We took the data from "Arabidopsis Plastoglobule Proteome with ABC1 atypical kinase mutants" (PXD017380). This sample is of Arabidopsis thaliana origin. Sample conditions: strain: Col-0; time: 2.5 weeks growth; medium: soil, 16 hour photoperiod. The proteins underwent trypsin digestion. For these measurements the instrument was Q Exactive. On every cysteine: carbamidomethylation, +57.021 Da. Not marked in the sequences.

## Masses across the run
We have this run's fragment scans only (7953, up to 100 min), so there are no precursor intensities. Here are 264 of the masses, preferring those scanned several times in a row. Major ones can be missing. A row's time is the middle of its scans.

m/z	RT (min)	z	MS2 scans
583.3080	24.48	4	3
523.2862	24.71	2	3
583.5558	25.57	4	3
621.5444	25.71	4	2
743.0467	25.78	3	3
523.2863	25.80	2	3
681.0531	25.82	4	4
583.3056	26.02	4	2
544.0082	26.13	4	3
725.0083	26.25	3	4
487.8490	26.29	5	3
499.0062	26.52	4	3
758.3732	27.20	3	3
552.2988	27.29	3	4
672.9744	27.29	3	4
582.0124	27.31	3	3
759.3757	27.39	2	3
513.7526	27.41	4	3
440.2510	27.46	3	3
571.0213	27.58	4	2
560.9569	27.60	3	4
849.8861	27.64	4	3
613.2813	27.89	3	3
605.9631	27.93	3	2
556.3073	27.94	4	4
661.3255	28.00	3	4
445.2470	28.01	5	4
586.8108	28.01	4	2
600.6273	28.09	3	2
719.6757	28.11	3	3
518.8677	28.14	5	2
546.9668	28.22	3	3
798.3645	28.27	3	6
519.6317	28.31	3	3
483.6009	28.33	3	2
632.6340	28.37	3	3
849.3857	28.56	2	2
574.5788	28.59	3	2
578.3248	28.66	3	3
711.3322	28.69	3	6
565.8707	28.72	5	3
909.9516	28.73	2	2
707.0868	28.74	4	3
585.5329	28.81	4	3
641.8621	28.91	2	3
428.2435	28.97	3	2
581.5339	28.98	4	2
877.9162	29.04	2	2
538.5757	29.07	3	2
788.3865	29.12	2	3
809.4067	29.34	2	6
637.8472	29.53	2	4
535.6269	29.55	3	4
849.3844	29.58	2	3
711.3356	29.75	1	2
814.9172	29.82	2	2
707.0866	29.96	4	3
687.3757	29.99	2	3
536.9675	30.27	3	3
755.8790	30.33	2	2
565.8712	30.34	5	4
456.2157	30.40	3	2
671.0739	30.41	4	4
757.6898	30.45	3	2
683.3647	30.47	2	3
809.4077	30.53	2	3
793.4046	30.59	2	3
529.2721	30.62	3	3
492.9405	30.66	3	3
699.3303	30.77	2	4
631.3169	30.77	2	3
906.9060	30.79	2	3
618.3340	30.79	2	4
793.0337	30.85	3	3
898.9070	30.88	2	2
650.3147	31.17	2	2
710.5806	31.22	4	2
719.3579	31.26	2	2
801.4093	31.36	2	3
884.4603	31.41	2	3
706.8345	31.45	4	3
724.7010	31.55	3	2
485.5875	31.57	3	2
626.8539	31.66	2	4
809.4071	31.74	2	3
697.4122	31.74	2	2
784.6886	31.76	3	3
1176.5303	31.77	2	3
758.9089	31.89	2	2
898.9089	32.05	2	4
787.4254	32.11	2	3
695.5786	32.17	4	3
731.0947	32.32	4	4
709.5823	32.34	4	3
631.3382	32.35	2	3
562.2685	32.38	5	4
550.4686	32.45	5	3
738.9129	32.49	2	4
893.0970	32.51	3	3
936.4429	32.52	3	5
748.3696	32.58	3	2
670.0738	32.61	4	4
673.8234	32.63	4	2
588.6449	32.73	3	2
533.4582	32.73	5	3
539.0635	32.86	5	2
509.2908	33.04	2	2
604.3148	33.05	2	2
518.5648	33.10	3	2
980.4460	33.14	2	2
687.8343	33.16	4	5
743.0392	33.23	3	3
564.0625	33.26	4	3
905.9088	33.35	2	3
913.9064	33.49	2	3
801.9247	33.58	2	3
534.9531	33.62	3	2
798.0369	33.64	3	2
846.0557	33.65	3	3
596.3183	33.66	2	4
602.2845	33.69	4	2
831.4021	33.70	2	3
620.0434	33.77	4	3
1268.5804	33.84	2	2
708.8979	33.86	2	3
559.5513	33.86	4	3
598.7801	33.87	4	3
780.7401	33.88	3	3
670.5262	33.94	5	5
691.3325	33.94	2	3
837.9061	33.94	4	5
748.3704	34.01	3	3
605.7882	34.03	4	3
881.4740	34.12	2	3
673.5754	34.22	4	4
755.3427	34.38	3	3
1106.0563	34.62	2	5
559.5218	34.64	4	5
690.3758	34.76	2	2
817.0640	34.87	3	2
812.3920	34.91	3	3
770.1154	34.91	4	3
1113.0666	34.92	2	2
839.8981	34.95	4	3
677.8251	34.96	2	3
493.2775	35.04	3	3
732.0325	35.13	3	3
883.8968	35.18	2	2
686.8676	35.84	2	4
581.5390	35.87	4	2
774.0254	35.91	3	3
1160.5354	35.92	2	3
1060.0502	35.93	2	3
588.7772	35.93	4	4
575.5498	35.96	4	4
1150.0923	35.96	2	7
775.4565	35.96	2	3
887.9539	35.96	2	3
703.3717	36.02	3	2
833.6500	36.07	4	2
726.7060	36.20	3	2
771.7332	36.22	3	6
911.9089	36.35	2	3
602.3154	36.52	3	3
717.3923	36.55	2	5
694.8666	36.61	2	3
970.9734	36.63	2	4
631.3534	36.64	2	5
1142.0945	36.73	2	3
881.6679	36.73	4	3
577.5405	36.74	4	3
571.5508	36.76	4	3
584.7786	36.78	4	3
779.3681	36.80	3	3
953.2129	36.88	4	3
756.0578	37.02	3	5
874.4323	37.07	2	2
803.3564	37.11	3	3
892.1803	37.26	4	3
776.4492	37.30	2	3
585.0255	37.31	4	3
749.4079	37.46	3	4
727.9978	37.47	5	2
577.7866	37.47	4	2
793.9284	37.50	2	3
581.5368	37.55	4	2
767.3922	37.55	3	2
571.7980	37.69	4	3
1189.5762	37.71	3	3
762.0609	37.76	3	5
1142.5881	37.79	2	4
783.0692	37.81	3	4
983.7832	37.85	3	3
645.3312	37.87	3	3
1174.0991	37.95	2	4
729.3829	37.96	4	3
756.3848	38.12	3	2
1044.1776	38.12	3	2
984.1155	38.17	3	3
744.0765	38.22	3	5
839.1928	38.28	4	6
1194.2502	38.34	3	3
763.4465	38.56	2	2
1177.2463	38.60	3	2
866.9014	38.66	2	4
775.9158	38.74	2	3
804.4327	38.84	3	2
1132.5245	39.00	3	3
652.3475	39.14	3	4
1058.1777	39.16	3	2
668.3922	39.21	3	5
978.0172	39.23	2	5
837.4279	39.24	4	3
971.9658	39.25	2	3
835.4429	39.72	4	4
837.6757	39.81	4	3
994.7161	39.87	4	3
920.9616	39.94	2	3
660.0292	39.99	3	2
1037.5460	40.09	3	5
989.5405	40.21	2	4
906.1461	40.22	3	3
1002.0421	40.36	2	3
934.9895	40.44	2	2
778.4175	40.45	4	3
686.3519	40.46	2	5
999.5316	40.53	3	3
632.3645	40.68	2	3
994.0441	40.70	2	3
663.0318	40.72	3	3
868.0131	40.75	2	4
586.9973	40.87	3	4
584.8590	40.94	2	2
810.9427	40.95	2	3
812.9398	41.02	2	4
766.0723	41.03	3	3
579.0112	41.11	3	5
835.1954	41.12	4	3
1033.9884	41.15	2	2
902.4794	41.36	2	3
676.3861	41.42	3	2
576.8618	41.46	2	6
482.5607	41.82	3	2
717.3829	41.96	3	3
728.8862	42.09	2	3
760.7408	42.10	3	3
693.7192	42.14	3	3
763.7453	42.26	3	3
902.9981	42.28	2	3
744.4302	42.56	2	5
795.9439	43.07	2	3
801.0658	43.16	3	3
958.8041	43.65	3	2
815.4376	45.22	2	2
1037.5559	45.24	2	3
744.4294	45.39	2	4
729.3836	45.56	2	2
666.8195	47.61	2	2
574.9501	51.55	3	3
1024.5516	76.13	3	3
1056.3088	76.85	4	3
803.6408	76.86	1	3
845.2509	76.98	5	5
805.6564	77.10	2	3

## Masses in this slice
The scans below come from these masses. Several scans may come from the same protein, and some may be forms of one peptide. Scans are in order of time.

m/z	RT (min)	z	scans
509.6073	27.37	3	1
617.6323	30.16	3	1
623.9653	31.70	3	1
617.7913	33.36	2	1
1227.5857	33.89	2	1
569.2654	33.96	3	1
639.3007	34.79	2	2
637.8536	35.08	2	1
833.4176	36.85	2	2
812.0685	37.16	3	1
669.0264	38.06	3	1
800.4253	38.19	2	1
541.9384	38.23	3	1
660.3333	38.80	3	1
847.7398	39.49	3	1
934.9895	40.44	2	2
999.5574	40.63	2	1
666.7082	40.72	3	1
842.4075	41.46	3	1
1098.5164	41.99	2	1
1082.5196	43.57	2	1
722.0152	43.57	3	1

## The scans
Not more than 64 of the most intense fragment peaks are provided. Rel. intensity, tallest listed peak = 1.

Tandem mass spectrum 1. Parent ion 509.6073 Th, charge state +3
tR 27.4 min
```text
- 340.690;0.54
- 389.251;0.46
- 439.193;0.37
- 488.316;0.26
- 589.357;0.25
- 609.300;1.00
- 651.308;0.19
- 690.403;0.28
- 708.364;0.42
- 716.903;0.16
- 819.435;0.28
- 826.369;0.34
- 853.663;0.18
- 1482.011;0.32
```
Proposed peptide: TAHELGVETTVIEK
Est. probability: 90%
Identified fragments: y5 (589.36) | y6 (690.40) | y7 (819.44) | b4 (439.19) | b6 (609.30) | b7 (708.36)

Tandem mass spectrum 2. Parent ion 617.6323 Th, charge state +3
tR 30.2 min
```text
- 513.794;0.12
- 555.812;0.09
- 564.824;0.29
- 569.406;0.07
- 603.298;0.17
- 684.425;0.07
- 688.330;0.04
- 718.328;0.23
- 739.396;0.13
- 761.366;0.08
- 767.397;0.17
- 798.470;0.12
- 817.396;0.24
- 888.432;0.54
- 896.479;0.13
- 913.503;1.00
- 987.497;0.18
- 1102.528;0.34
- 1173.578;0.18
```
Proposed peptide: ITDFSNADVAVDQYHR
Est. probability: 90%
Identified fragments: y4 (603.30) | y5 (718.33) | y6 (817.40) | y7 (888.43) | y8 (987.50) | y9 (1102.53) | y10 (1173.58) | y13²⁺ (761.37)

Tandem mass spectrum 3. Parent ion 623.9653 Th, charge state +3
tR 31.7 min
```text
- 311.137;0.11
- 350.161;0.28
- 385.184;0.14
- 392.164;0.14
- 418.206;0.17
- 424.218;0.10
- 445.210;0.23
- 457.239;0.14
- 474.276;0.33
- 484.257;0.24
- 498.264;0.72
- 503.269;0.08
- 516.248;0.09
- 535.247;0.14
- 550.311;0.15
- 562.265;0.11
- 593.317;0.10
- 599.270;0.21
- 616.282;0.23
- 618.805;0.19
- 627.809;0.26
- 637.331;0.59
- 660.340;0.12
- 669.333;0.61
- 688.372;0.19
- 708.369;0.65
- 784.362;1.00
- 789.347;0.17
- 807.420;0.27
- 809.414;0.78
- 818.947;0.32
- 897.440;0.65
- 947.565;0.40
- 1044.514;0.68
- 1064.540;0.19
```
Proposed peptide: NGPSLM[Oxidation]PGGSFTAYNNVK
Est. probability: 90%
Identified fragments: y5 (637.33) | y6 (708.37) | y7 (809.41) | y12²⁺ (627.81) | b6 (616.28) | y4-NH3 (457.24) | y12-H2O²⁺ (618.81) | int. PSLM[Oxidation] (445.21)

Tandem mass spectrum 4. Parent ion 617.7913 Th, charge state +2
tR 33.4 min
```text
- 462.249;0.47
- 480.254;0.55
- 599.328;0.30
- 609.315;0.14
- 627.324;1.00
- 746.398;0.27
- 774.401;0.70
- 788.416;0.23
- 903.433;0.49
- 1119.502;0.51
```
Proposed peptide: ALHSAFFETDP
Est. probability: 99%
Identified fragments: b5 (480.25) | b6 (627.32) | b7 (774.40) | b8 (903.43) | b10 (1119.50) | b5-H2O (462.25) | b6-H2O (609.32) | a6 (599.33) | a7 (746.40)

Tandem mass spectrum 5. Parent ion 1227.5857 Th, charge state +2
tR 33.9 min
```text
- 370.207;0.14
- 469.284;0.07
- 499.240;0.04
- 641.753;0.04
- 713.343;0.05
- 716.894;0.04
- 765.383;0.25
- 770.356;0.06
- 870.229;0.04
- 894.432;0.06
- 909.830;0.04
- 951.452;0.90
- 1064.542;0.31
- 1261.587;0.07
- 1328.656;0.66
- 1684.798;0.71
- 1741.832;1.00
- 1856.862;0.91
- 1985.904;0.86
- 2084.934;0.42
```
Proposed peptide: VAAQVEDGPCVTYIGEGGSGNFVK
Est. probability: 90%
Identified fragments: y8 (765.38) | y9 (894.43) | y10 (951.45) | y11 (1064.54) | y13 (1328.66) | y16 (1684.80) | y17 (1741.83) | y18 (1856.86) | y19 (1985.90) | y20 (2084.93) | b4 (370.21) | b5 (469.28) | b7 (713.34) | b8 (770.36)

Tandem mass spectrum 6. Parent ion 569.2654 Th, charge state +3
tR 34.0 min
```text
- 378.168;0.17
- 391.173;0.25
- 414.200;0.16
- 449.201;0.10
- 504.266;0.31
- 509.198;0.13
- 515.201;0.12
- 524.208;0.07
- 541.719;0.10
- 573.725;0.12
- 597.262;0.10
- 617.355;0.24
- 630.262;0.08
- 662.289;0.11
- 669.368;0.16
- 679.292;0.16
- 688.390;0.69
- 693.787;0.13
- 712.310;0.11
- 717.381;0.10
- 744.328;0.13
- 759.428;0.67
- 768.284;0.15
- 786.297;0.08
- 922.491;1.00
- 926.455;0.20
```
Proposed peptide: GLLYLGM[Oxidation]GVSGGEEGAR, carrying an aluminium ion in place of three protons (+23.958 Da) at an undetermined site
Est. probability: 40%
Identified fragments: y8 (786.30) | y12²⁺ (573.73) | y13²⁺ (630.26) | b6 (617.36) | y8-H2O (768.28)

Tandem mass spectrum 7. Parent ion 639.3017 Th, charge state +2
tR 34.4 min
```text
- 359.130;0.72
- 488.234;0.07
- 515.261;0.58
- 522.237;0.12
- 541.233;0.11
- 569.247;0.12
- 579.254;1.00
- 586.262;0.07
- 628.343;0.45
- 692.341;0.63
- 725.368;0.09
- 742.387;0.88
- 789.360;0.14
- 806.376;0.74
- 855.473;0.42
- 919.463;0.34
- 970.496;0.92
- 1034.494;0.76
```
Proposed peptide: GWDLNLGEM[Oxidation]AR
Est. probability: 99%
Identified fragments: y4 (522.24) | y5 (579.25) | y6 (692.34) | y7 (806.38) | y8 (919.46) | y9 (1034.49) | b3 (359.13) | b5 (586.26) | y6-CH4SO (628.34) | y7-CH4SO (742.39) | y7-NH3 (789.36) | y8-CH4SO (855.47) | y9-CH4SO (970.50)

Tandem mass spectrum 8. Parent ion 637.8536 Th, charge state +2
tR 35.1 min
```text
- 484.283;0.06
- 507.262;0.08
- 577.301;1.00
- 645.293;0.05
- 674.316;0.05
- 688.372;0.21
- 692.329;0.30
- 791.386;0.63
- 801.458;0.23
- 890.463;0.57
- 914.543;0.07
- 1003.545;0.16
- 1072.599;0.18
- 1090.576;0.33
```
Proposed peptide: LASLVVDPDFAK
Est. probability: 99%
Identified fragments: y5 (577.30) | y6 (692.33) | y7 (791.39) | y8 (890.46) | y9 (1003.55) | y10 (1090.58) | y6-H2O (674.32)

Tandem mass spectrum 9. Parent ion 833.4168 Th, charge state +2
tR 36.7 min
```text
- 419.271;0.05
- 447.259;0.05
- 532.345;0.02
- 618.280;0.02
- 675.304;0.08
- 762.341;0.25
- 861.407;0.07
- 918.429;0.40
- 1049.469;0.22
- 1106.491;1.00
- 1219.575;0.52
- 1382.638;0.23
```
Proposed peptide: GLLYLGMGVSGGEEGAR
Est. probability: 99%
Identified fragments: y6 (618.28) | y7 (675.30) | y8 (762.34) | y9 (861.41) | y10 (918.43) | y11 (1049.47) | y12 (1106.49) | y13 (1219.58) | y14 (1382.64) | b4 (447.26)

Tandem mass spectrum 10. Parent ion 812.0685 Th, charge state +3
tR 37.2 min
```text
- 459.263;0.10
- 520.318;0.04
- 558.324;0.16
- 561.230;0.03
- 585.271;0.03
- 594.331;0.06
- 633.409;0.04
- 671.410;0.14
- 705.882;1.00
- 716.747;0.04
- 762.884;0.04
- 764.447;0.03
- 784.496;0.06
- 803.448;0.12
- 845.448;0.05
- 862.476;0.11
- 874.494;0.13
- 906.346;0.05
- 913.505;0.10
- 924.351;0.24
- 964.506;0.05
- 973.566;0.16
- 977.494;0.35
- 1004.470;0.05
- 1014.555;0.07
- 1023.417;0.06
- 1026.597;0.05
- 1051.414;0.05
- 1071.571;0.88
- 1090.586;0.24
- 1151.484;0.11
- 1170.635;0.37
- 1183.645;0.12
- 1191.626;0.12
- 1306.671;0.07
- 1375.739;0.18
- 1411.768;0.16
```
Proposed peptide: MTTECGTE[Methyl]VQIVGDDLLVTNPK
Est. probability: 20%
Runners-up: MTTE[Methyl]CGTEVQIVGDDLLVTNPK (prob. 20%)
The site of the modification is ambiguous.
Identified fragments (best match): y4 (459.26) | y5 (558.32) | y6 (671.41) | y7 (784.50) | y9 (1014.56) | y10 (1071.57) | y11 (1170.64) | y13 (1411.77) | b8 (924.35) | b9 (1023.42) | b10 (1151.48) | y18-H2O²⁺ (977.49) | b8-H2O (906.35)

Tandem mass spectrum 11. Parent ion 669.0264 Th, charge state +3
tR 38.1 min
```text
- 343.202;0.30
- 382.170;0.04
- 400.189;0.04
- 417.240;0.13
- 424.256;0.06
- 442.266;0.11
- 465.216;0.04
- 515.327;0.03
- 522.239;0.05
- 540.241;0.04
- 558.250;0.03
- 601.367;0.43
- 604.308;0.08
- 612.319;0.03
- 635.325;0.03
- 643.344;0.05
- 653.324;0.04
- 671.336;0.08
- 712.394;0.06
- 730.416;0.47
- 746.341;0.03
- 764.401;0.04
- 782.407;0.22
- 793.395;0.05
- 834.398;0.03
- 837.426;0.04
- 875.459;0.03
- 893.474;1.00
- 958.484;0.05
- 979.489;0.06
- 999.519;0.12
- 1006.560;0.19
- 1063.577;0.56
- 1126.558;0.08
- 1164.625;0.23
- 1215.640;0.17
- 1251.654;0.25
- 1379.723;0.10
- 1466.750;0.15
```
Proposed peptide: VTAAVPSGASTGIYEALELR
Est. probability: 99%
Identified fragments: y3 (417.24) | y5 (601.37) | y6 (730.42) | y7 (893.47) | y8 (1006.56) | y9 (1063.58) | y10 (1164.63) | y11 (1251.65) | y13 (1379.72) | y14 (1466.75) | y15²⁺ (782.41) | b4 (343.20) | b5 (442.27) | b12 (999.52) | y6-H2O (712.39) | y7-H2O (875.46) | b5-H2O (424.26)

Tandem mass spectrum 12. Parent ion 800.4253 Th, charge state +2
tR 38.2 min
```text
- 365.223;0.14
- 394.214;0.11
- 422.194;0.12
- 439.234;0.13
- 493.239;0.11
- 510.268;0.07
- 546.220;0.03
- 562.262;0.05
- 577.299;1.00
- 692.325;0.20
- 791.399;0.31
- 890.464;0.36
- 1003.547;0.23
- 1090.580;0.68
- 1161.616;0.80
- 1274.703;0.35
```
Relative to scan 8, the neutral mass is about 325.14 Da heavier. Shared peaks include that scan's y5, y6, y7, y8, y9 and y10.
Proposed peptide: NPNLASLVVDPDFAK
Est. probability: 99%
Identified fragments: y3 (365.22) | y5 (577.30) | y6 (692.33) | y7 (791.40) | y8 (890.46) | y9 (1003.55) | y10 (1090.58) | y11 (1161.62) | y12 (1274.70) | b4 (439.23) | b5 (510.27) | b5-NH3 (493.24)

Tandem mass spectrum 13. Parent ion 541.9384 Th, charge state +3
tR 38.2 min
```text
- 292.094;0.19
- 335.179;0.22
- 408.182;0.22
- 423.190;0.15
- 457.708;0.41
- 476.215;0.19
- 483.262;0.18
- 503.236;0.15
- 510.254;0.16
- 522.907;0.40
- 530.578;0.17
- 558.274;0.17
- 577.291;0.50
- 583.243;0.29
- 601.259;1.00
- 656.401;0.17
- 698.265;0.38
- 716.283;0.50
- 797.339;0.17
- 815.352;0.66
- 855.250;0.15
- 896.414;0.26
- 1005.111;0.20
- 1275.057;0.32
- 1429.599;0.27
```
Proposed peptide: NPNLASLVVDPDFAK with an aluminium ion in place of three protons (+23.958 Da) (unlocalised)
Est. probability: 40%
Identified fragments: y5 (601.26) | y6 (716.28) | y7 (815.35) | y7²⁺ (408.18) | y8²⁺ (457.71) | y5-H2O (583.24) | y6-H2O (698.27) | y7-H2O (797.34) | y8-H2O (896.41)

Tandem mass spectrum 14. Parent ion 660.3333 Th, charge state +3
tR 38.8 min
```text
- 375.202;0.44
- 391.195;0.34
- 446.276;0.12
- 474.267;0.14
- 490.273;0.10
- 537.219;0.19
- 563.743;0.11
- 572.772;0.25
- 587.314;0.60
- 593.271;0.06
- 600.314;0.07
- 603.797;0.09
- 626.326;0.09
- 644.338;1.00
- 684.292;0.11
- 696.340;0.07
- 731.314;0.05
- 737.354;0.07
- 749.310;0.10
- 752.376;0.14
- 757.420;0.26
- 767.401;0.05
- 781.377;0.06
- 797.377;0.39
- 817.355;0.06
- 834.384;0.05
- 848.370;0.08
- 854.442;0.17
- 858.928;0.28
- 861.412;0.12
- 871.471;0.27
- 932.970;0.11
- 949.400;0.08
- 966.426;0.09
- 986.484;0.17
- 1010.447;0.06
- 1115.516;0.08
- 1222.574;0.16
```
Proposed peptide: IFNVLGEPVDNLGPVDTR with an aluminium ion in place of three protons (+23.958 Da); the site is not settled
Est. probability: 90%
Identified fragments: y3 (391.20) | y5 (587.31) | y6 (644.34) | y7 (757.42) | y8 (871.47) | y9 (1010.45) | y11²⁺ (603.80) | b3 (375.20) | b4 (474.27) | b11 (1222.57) | y6-H2O (626.33) | y8-NH3 (854.44) | a4 (446.28)

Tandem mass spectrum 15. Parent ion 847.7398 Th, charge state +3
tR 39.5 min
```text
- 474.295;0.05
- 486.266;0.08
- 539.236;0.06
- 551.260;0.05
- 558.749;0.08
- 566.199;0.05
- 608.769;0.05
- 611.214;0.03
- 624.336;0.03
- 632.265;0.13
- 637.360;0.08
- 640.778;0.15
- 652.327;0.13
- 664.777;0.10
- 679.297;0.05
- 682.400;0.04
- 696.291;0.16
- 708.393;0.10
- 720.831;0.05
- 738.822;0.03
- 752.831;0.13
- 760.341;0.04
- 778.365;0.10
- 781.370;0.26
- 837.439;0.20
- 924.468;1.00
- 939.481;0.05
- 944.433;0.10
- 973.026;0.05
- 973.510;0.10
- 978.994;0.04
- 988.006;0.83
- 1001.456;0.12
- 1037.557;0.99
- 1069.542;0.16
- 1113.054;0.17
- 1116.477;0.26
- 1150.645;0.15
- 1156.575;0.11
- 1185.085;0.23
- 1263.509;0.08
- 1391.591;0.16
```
Proposed peptide: MVHNGIEYGDM[Oxidation]QLISEAYDVLK
Est. probability: 99%
Identified fragments: y4 (474.30) | y5 (637.36) | y6 (708.39) | y7 (837.44) | y8 (924.47) | y9 (1037.56) | y10 (1150.65) | b5 (539.24) | b6 (652.33) | b7 (781.37) | b8 (944.43) | b9 (1001.46) | b10 (1116.48) | b10²⁺ (558.75) | b11 (1263.51) | b11²⁺ (632.27) | b12 (1391.59) | b12²⁺ (696.29) | b13²⁺ (752.83) | a6 (624.34)

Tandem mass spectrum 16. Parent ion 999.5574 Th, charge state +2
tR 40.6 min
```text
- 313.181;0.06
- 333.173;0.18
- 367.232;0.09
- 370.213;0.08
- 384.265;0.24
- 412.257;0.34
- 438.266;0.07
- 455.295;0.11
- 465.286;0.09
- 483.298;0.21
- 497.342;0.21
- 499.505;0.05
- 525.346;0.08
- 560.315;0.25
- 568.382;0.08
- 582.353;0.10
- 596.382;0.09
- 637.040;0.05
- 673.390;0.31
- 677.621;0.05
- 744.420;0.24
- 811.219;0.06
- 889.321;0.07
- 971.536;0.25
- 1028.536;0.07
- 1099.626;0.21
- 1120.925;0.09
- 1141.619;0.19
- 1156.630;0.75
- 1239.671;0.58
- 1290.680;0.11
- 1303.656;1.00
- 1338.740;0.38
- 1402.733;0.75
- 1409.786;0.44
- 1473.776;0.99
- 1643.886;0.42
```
Proposed peptide: IGLAGLAVM[Oxidation]GQNLALNIADK
Est. probability: 99%
Identified fragments: y3 (333.17) | y6 (673.39) | y7 (744.42) | y9 (971.54) | y10 (1099.63) | y11 (1156.63) | y12 (1303.66) | y13 (1402.73) | y14 (1473.78) | y16 (1643.89) | b5 (412.26) | b6 (525.35) | b7 (596.38) | b12 (1141.62) | y12-CH4SO (1239.67) | y13-CH4SO (1338.74) | y14-CH4SO (1409.79) | a7 (568.38)

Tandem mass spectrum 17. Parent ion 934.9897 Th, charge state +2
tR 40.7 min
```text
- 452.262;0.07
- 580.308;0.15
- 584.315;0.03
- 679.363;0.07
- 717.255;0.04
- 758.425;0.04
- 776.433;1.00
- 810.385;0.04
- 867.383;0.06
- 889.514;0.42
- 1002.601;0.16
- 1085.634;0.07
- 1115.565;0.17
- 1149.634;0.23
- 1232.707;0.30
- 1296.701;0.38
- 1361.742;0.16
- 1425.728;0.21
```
Proposed peptide: LAMQEFM[Oxidation]ILPVGAASFK
Est. probability: 90%
Identified fragments: y6 (580.31) | y8 (776.43) | y9 (889.51) | y10 (1002.60) | y11 (1149.63) | y12 (1296.70) | b7 (867.38) | y8-H2O (758.43) | y11-CH4SO (1085.63) | y12-CH4SO (1232.71) | y13-CH4SO (1361.74)

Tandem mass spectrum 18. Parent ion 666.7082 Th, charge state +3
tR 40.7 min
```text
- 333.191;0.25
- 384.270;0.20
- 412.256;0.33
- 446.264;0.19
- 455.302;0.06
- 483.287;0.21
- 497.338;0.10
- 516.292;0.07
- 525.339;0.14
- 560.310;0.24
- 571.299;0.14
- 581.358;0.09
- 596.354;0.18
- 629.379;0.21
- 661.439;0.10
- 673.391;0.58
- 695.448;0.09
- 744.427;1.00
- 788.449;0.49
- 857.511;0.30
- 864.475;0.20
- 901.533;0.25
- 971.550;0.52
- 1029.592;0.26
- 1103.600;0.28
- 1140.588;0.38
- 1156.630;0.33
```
The same neutral mass as scan 16, in a different charge state and at about the same time. Shared peaks include that scan's b5, b6, y6, y7, y9 and y11.
Proposed peptide: IGLAGLAVM[Oxidation]GQNLALNIADK
Est. probability: 99%
Identified fragments: y4 (446.26) | y5 (560.31) | y6 (673.39) | y7 (744.43) | y8 (857.51) | y9 (971.55) | y11 (1156.63) | b5 (412.26) | b6 (525.34) | b8 (695.45)

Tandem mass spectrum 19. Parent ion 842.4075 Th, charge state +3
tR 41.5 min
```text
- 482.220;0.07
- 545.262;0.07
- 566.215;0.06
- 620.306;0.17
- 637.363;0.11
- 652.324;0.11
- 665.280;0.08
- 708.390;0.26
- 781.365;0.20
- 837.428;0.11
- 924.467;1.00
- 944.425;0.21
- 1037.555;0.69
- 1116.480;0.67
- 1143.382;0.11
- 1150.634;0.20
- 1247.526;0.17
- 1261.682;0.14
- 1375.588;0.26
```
Relative to scan 15, this peptide measures about 16.00 Da lighter. The peaks in common include scan 15's b8, b10, y5, y6, y7, y8, y9 and y10. Shifted by that mass: that scan's b11 to 1247.53, b12 to 1375.59.
Proposed peptide: MVHNGIEYGDMQLISEAYDVLK
Est. probability: 99%
Identified fragments: y5 (637.36) | y6 (708.39) | y7 (837.43) | y8 (924.47) | y9 (1037.56) | y10 (1150.63) | b4 (482.22) | b6 (652.32) | b7 (781.37) | b8 (944.43) | b10 (1116.48) | b11 (1247.53) | b12 (1375.59) | y11-NH3 (1261.68)

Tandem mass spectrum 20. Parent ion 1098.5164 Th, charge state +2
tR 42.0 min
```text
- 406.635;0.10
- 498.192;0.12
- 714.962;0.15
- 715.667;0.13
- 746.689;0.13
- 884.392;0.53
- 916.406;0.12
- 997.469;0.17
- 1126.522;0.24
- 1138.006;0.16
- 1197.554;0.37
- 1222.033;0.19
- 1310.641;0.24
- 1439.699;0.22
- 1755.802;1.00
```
Proposed peptide: NVGGLSNDELAEIFTEW[Dioxidation]NR
Est. probability: 35%
Identified fragments: y6 (884.39) | y7 (997.47) | y8 (1126.52) | y9 (1197.55) | y10 (1310.64) | y11 (1439.70) | y14 (1755.80)

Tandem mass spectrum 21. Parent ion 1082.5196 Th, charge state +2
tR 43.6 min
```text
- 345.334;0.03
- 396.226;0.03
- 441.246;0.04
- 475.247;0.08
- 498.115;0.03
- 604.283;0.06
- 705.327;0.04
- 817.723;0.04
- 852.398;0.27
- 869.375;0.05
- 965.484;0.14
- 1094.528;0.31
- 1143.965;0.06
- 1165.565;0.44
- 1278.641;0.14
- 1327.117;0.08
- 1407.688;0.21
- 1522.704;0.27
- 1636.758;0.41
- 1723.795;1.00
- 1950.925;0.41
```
Proposed peptide: NVGGLSNDELAEIFTEWNR
Est. probability: 99%
Identified fragments: y3 (475.25) | y4 (604.28) | y5 (705.33) | y6 (852.40) | y7 (965.48) | y8 (1094.53) | y9 (1165.57) | y10 (1278.64) | y11 (1407.69) | y12 (1522.70) | y13 (1636.76) | y14 (1723.80) | y17 (1950.93) | b5 (441.25)

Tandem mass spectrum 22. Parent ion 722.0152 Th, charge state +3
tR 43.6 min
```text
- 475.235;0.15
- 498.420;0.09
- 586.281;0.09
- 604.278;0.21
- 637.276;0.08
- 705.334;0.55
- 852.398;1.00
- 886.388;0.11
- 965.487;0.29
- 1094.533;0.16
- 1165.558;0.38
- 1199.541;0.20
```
The same neutral mass as scan 21, in a different charge state and at about the same time. Recurring here: scan 21's y3, y4, y5, y6, y7, y8 and y9.
Proposed peptide: NVGGLSNDELAEIFTEWNR
Est. probability: 90%
Identified fragments: y3 (475.24) | y4 (604.28) | y5 (705.33) | y6 (852.40) | y7 (965.49) | y8 (1094.53) | y9 (1165.56) | b9 (886.39) | b12 (1199.54) | y4-H2O (586.28)

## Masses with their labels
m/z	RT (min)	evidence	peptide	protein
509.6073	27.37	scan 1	TAHELGVETTVIEK	AK2
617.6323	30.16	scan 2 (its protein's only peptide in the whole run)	ITDFSNADVAVDQYHR	BGLU40 (rests on one peptide)
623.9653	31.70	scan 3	NGPSLM[Oxidation]PGGSFTAYNNVK	PGD3
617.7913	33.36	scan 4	ALHSAFFETDP	AK2
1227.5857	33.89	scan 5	VAAQVEDGPCVTYIGEGGSGNFVK	PGD3 (or a close relative)
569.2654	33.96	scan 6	GLLYLGM[Oxidation]GVSGGEEGAR with an aluminium ion in place of three protons (+23.958 Da) (unlocalised) (only a guess)	PGD3 (or a close relative), if the peptide is right
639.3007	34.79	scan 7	GWDLNLGEM[Oxidation]AR	PGD3
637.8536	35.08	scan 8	LASLVVDPDFAK	PGD3
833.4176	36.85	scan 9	GLLYLGMGVSGGEEGAR	PGD3 (or a close relative)
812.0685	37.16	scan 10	MTTECGTE[Methyl]VQIVGDDLLVTNPK (only a guess)	ENO2, if the peptide is right
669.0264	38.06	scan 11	VTAAVPSGASTGIYEALELR	ENO2
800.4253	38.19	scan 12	NPNLASLVVDPDFAK	PGD3
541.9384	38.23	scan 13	NPNLASLVVDPDFAK with an aluminium ion in place of three protons (+23.958 Da) (unlocalised) (only a guess)	PGD3, if the peptide is right
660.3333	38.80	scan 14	IFNVLGEPVDNLGPVDTR with an aluminium ion in place of three protons (+23.958 Da) (unlocalised)	atpB
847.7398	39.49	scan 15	MVHNGIEYGDM[Oxidation]QLISEAYDVLK	PGD3 (or a close relative)
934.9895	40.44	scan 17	LAMQEFM[Oxidation]ILPVGAASFK	ENO2
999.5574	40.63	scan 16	IGLAGLAVM[Oxidation]GQNLALNIADK	PGD3
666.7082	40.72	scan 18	IGLAGLAVM[Oxidation]GQNLALNIADK	PGD3
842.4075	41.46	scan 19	MVHNGIEYGDMQLISEAYDVLK	PGD3 (or a close relative)
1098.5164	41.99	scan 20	NVGGLSNDELAEIFTEW[Dioxidation]NR (only a guess)	PGD3, if the peptide is right
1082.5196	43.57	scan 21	NVGGLSNDELAEIFTEWNR	PGD3
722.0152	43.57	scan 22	NVGGLSNDELAEIFTEWNR	PGD3

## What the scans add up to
- Scans 1 and 4: 2 peptides of Aspartokinase 2, chloroplastic (AK2, O23653). These scans cover residues 159-172 and 534-544 of its 544 residues.
- Scans 3, 5, 7, 8, 9, 12, 15, 16, 18, 19, 21 and 22: 9 peptides of 6-phosphogluconate dehydrogenase, decarboxylating 3, chloroplastic (PGD3, Q9FFR3). These scans cover residues 9-28, 125-159, 165-229, 361-371 and 394-408 of its 487 residues. 3 of the peptides could also come from a close relative. Scans 6, 13 and 20 may belong here too.
- Scans 11 and 17: 2 peptides of Bifunctional enolase 2/transcriptional activator (ENO2, P25696). These scans cover residues 33-52 and 168-184 of its 444 residues. Scan 10 may belong here too.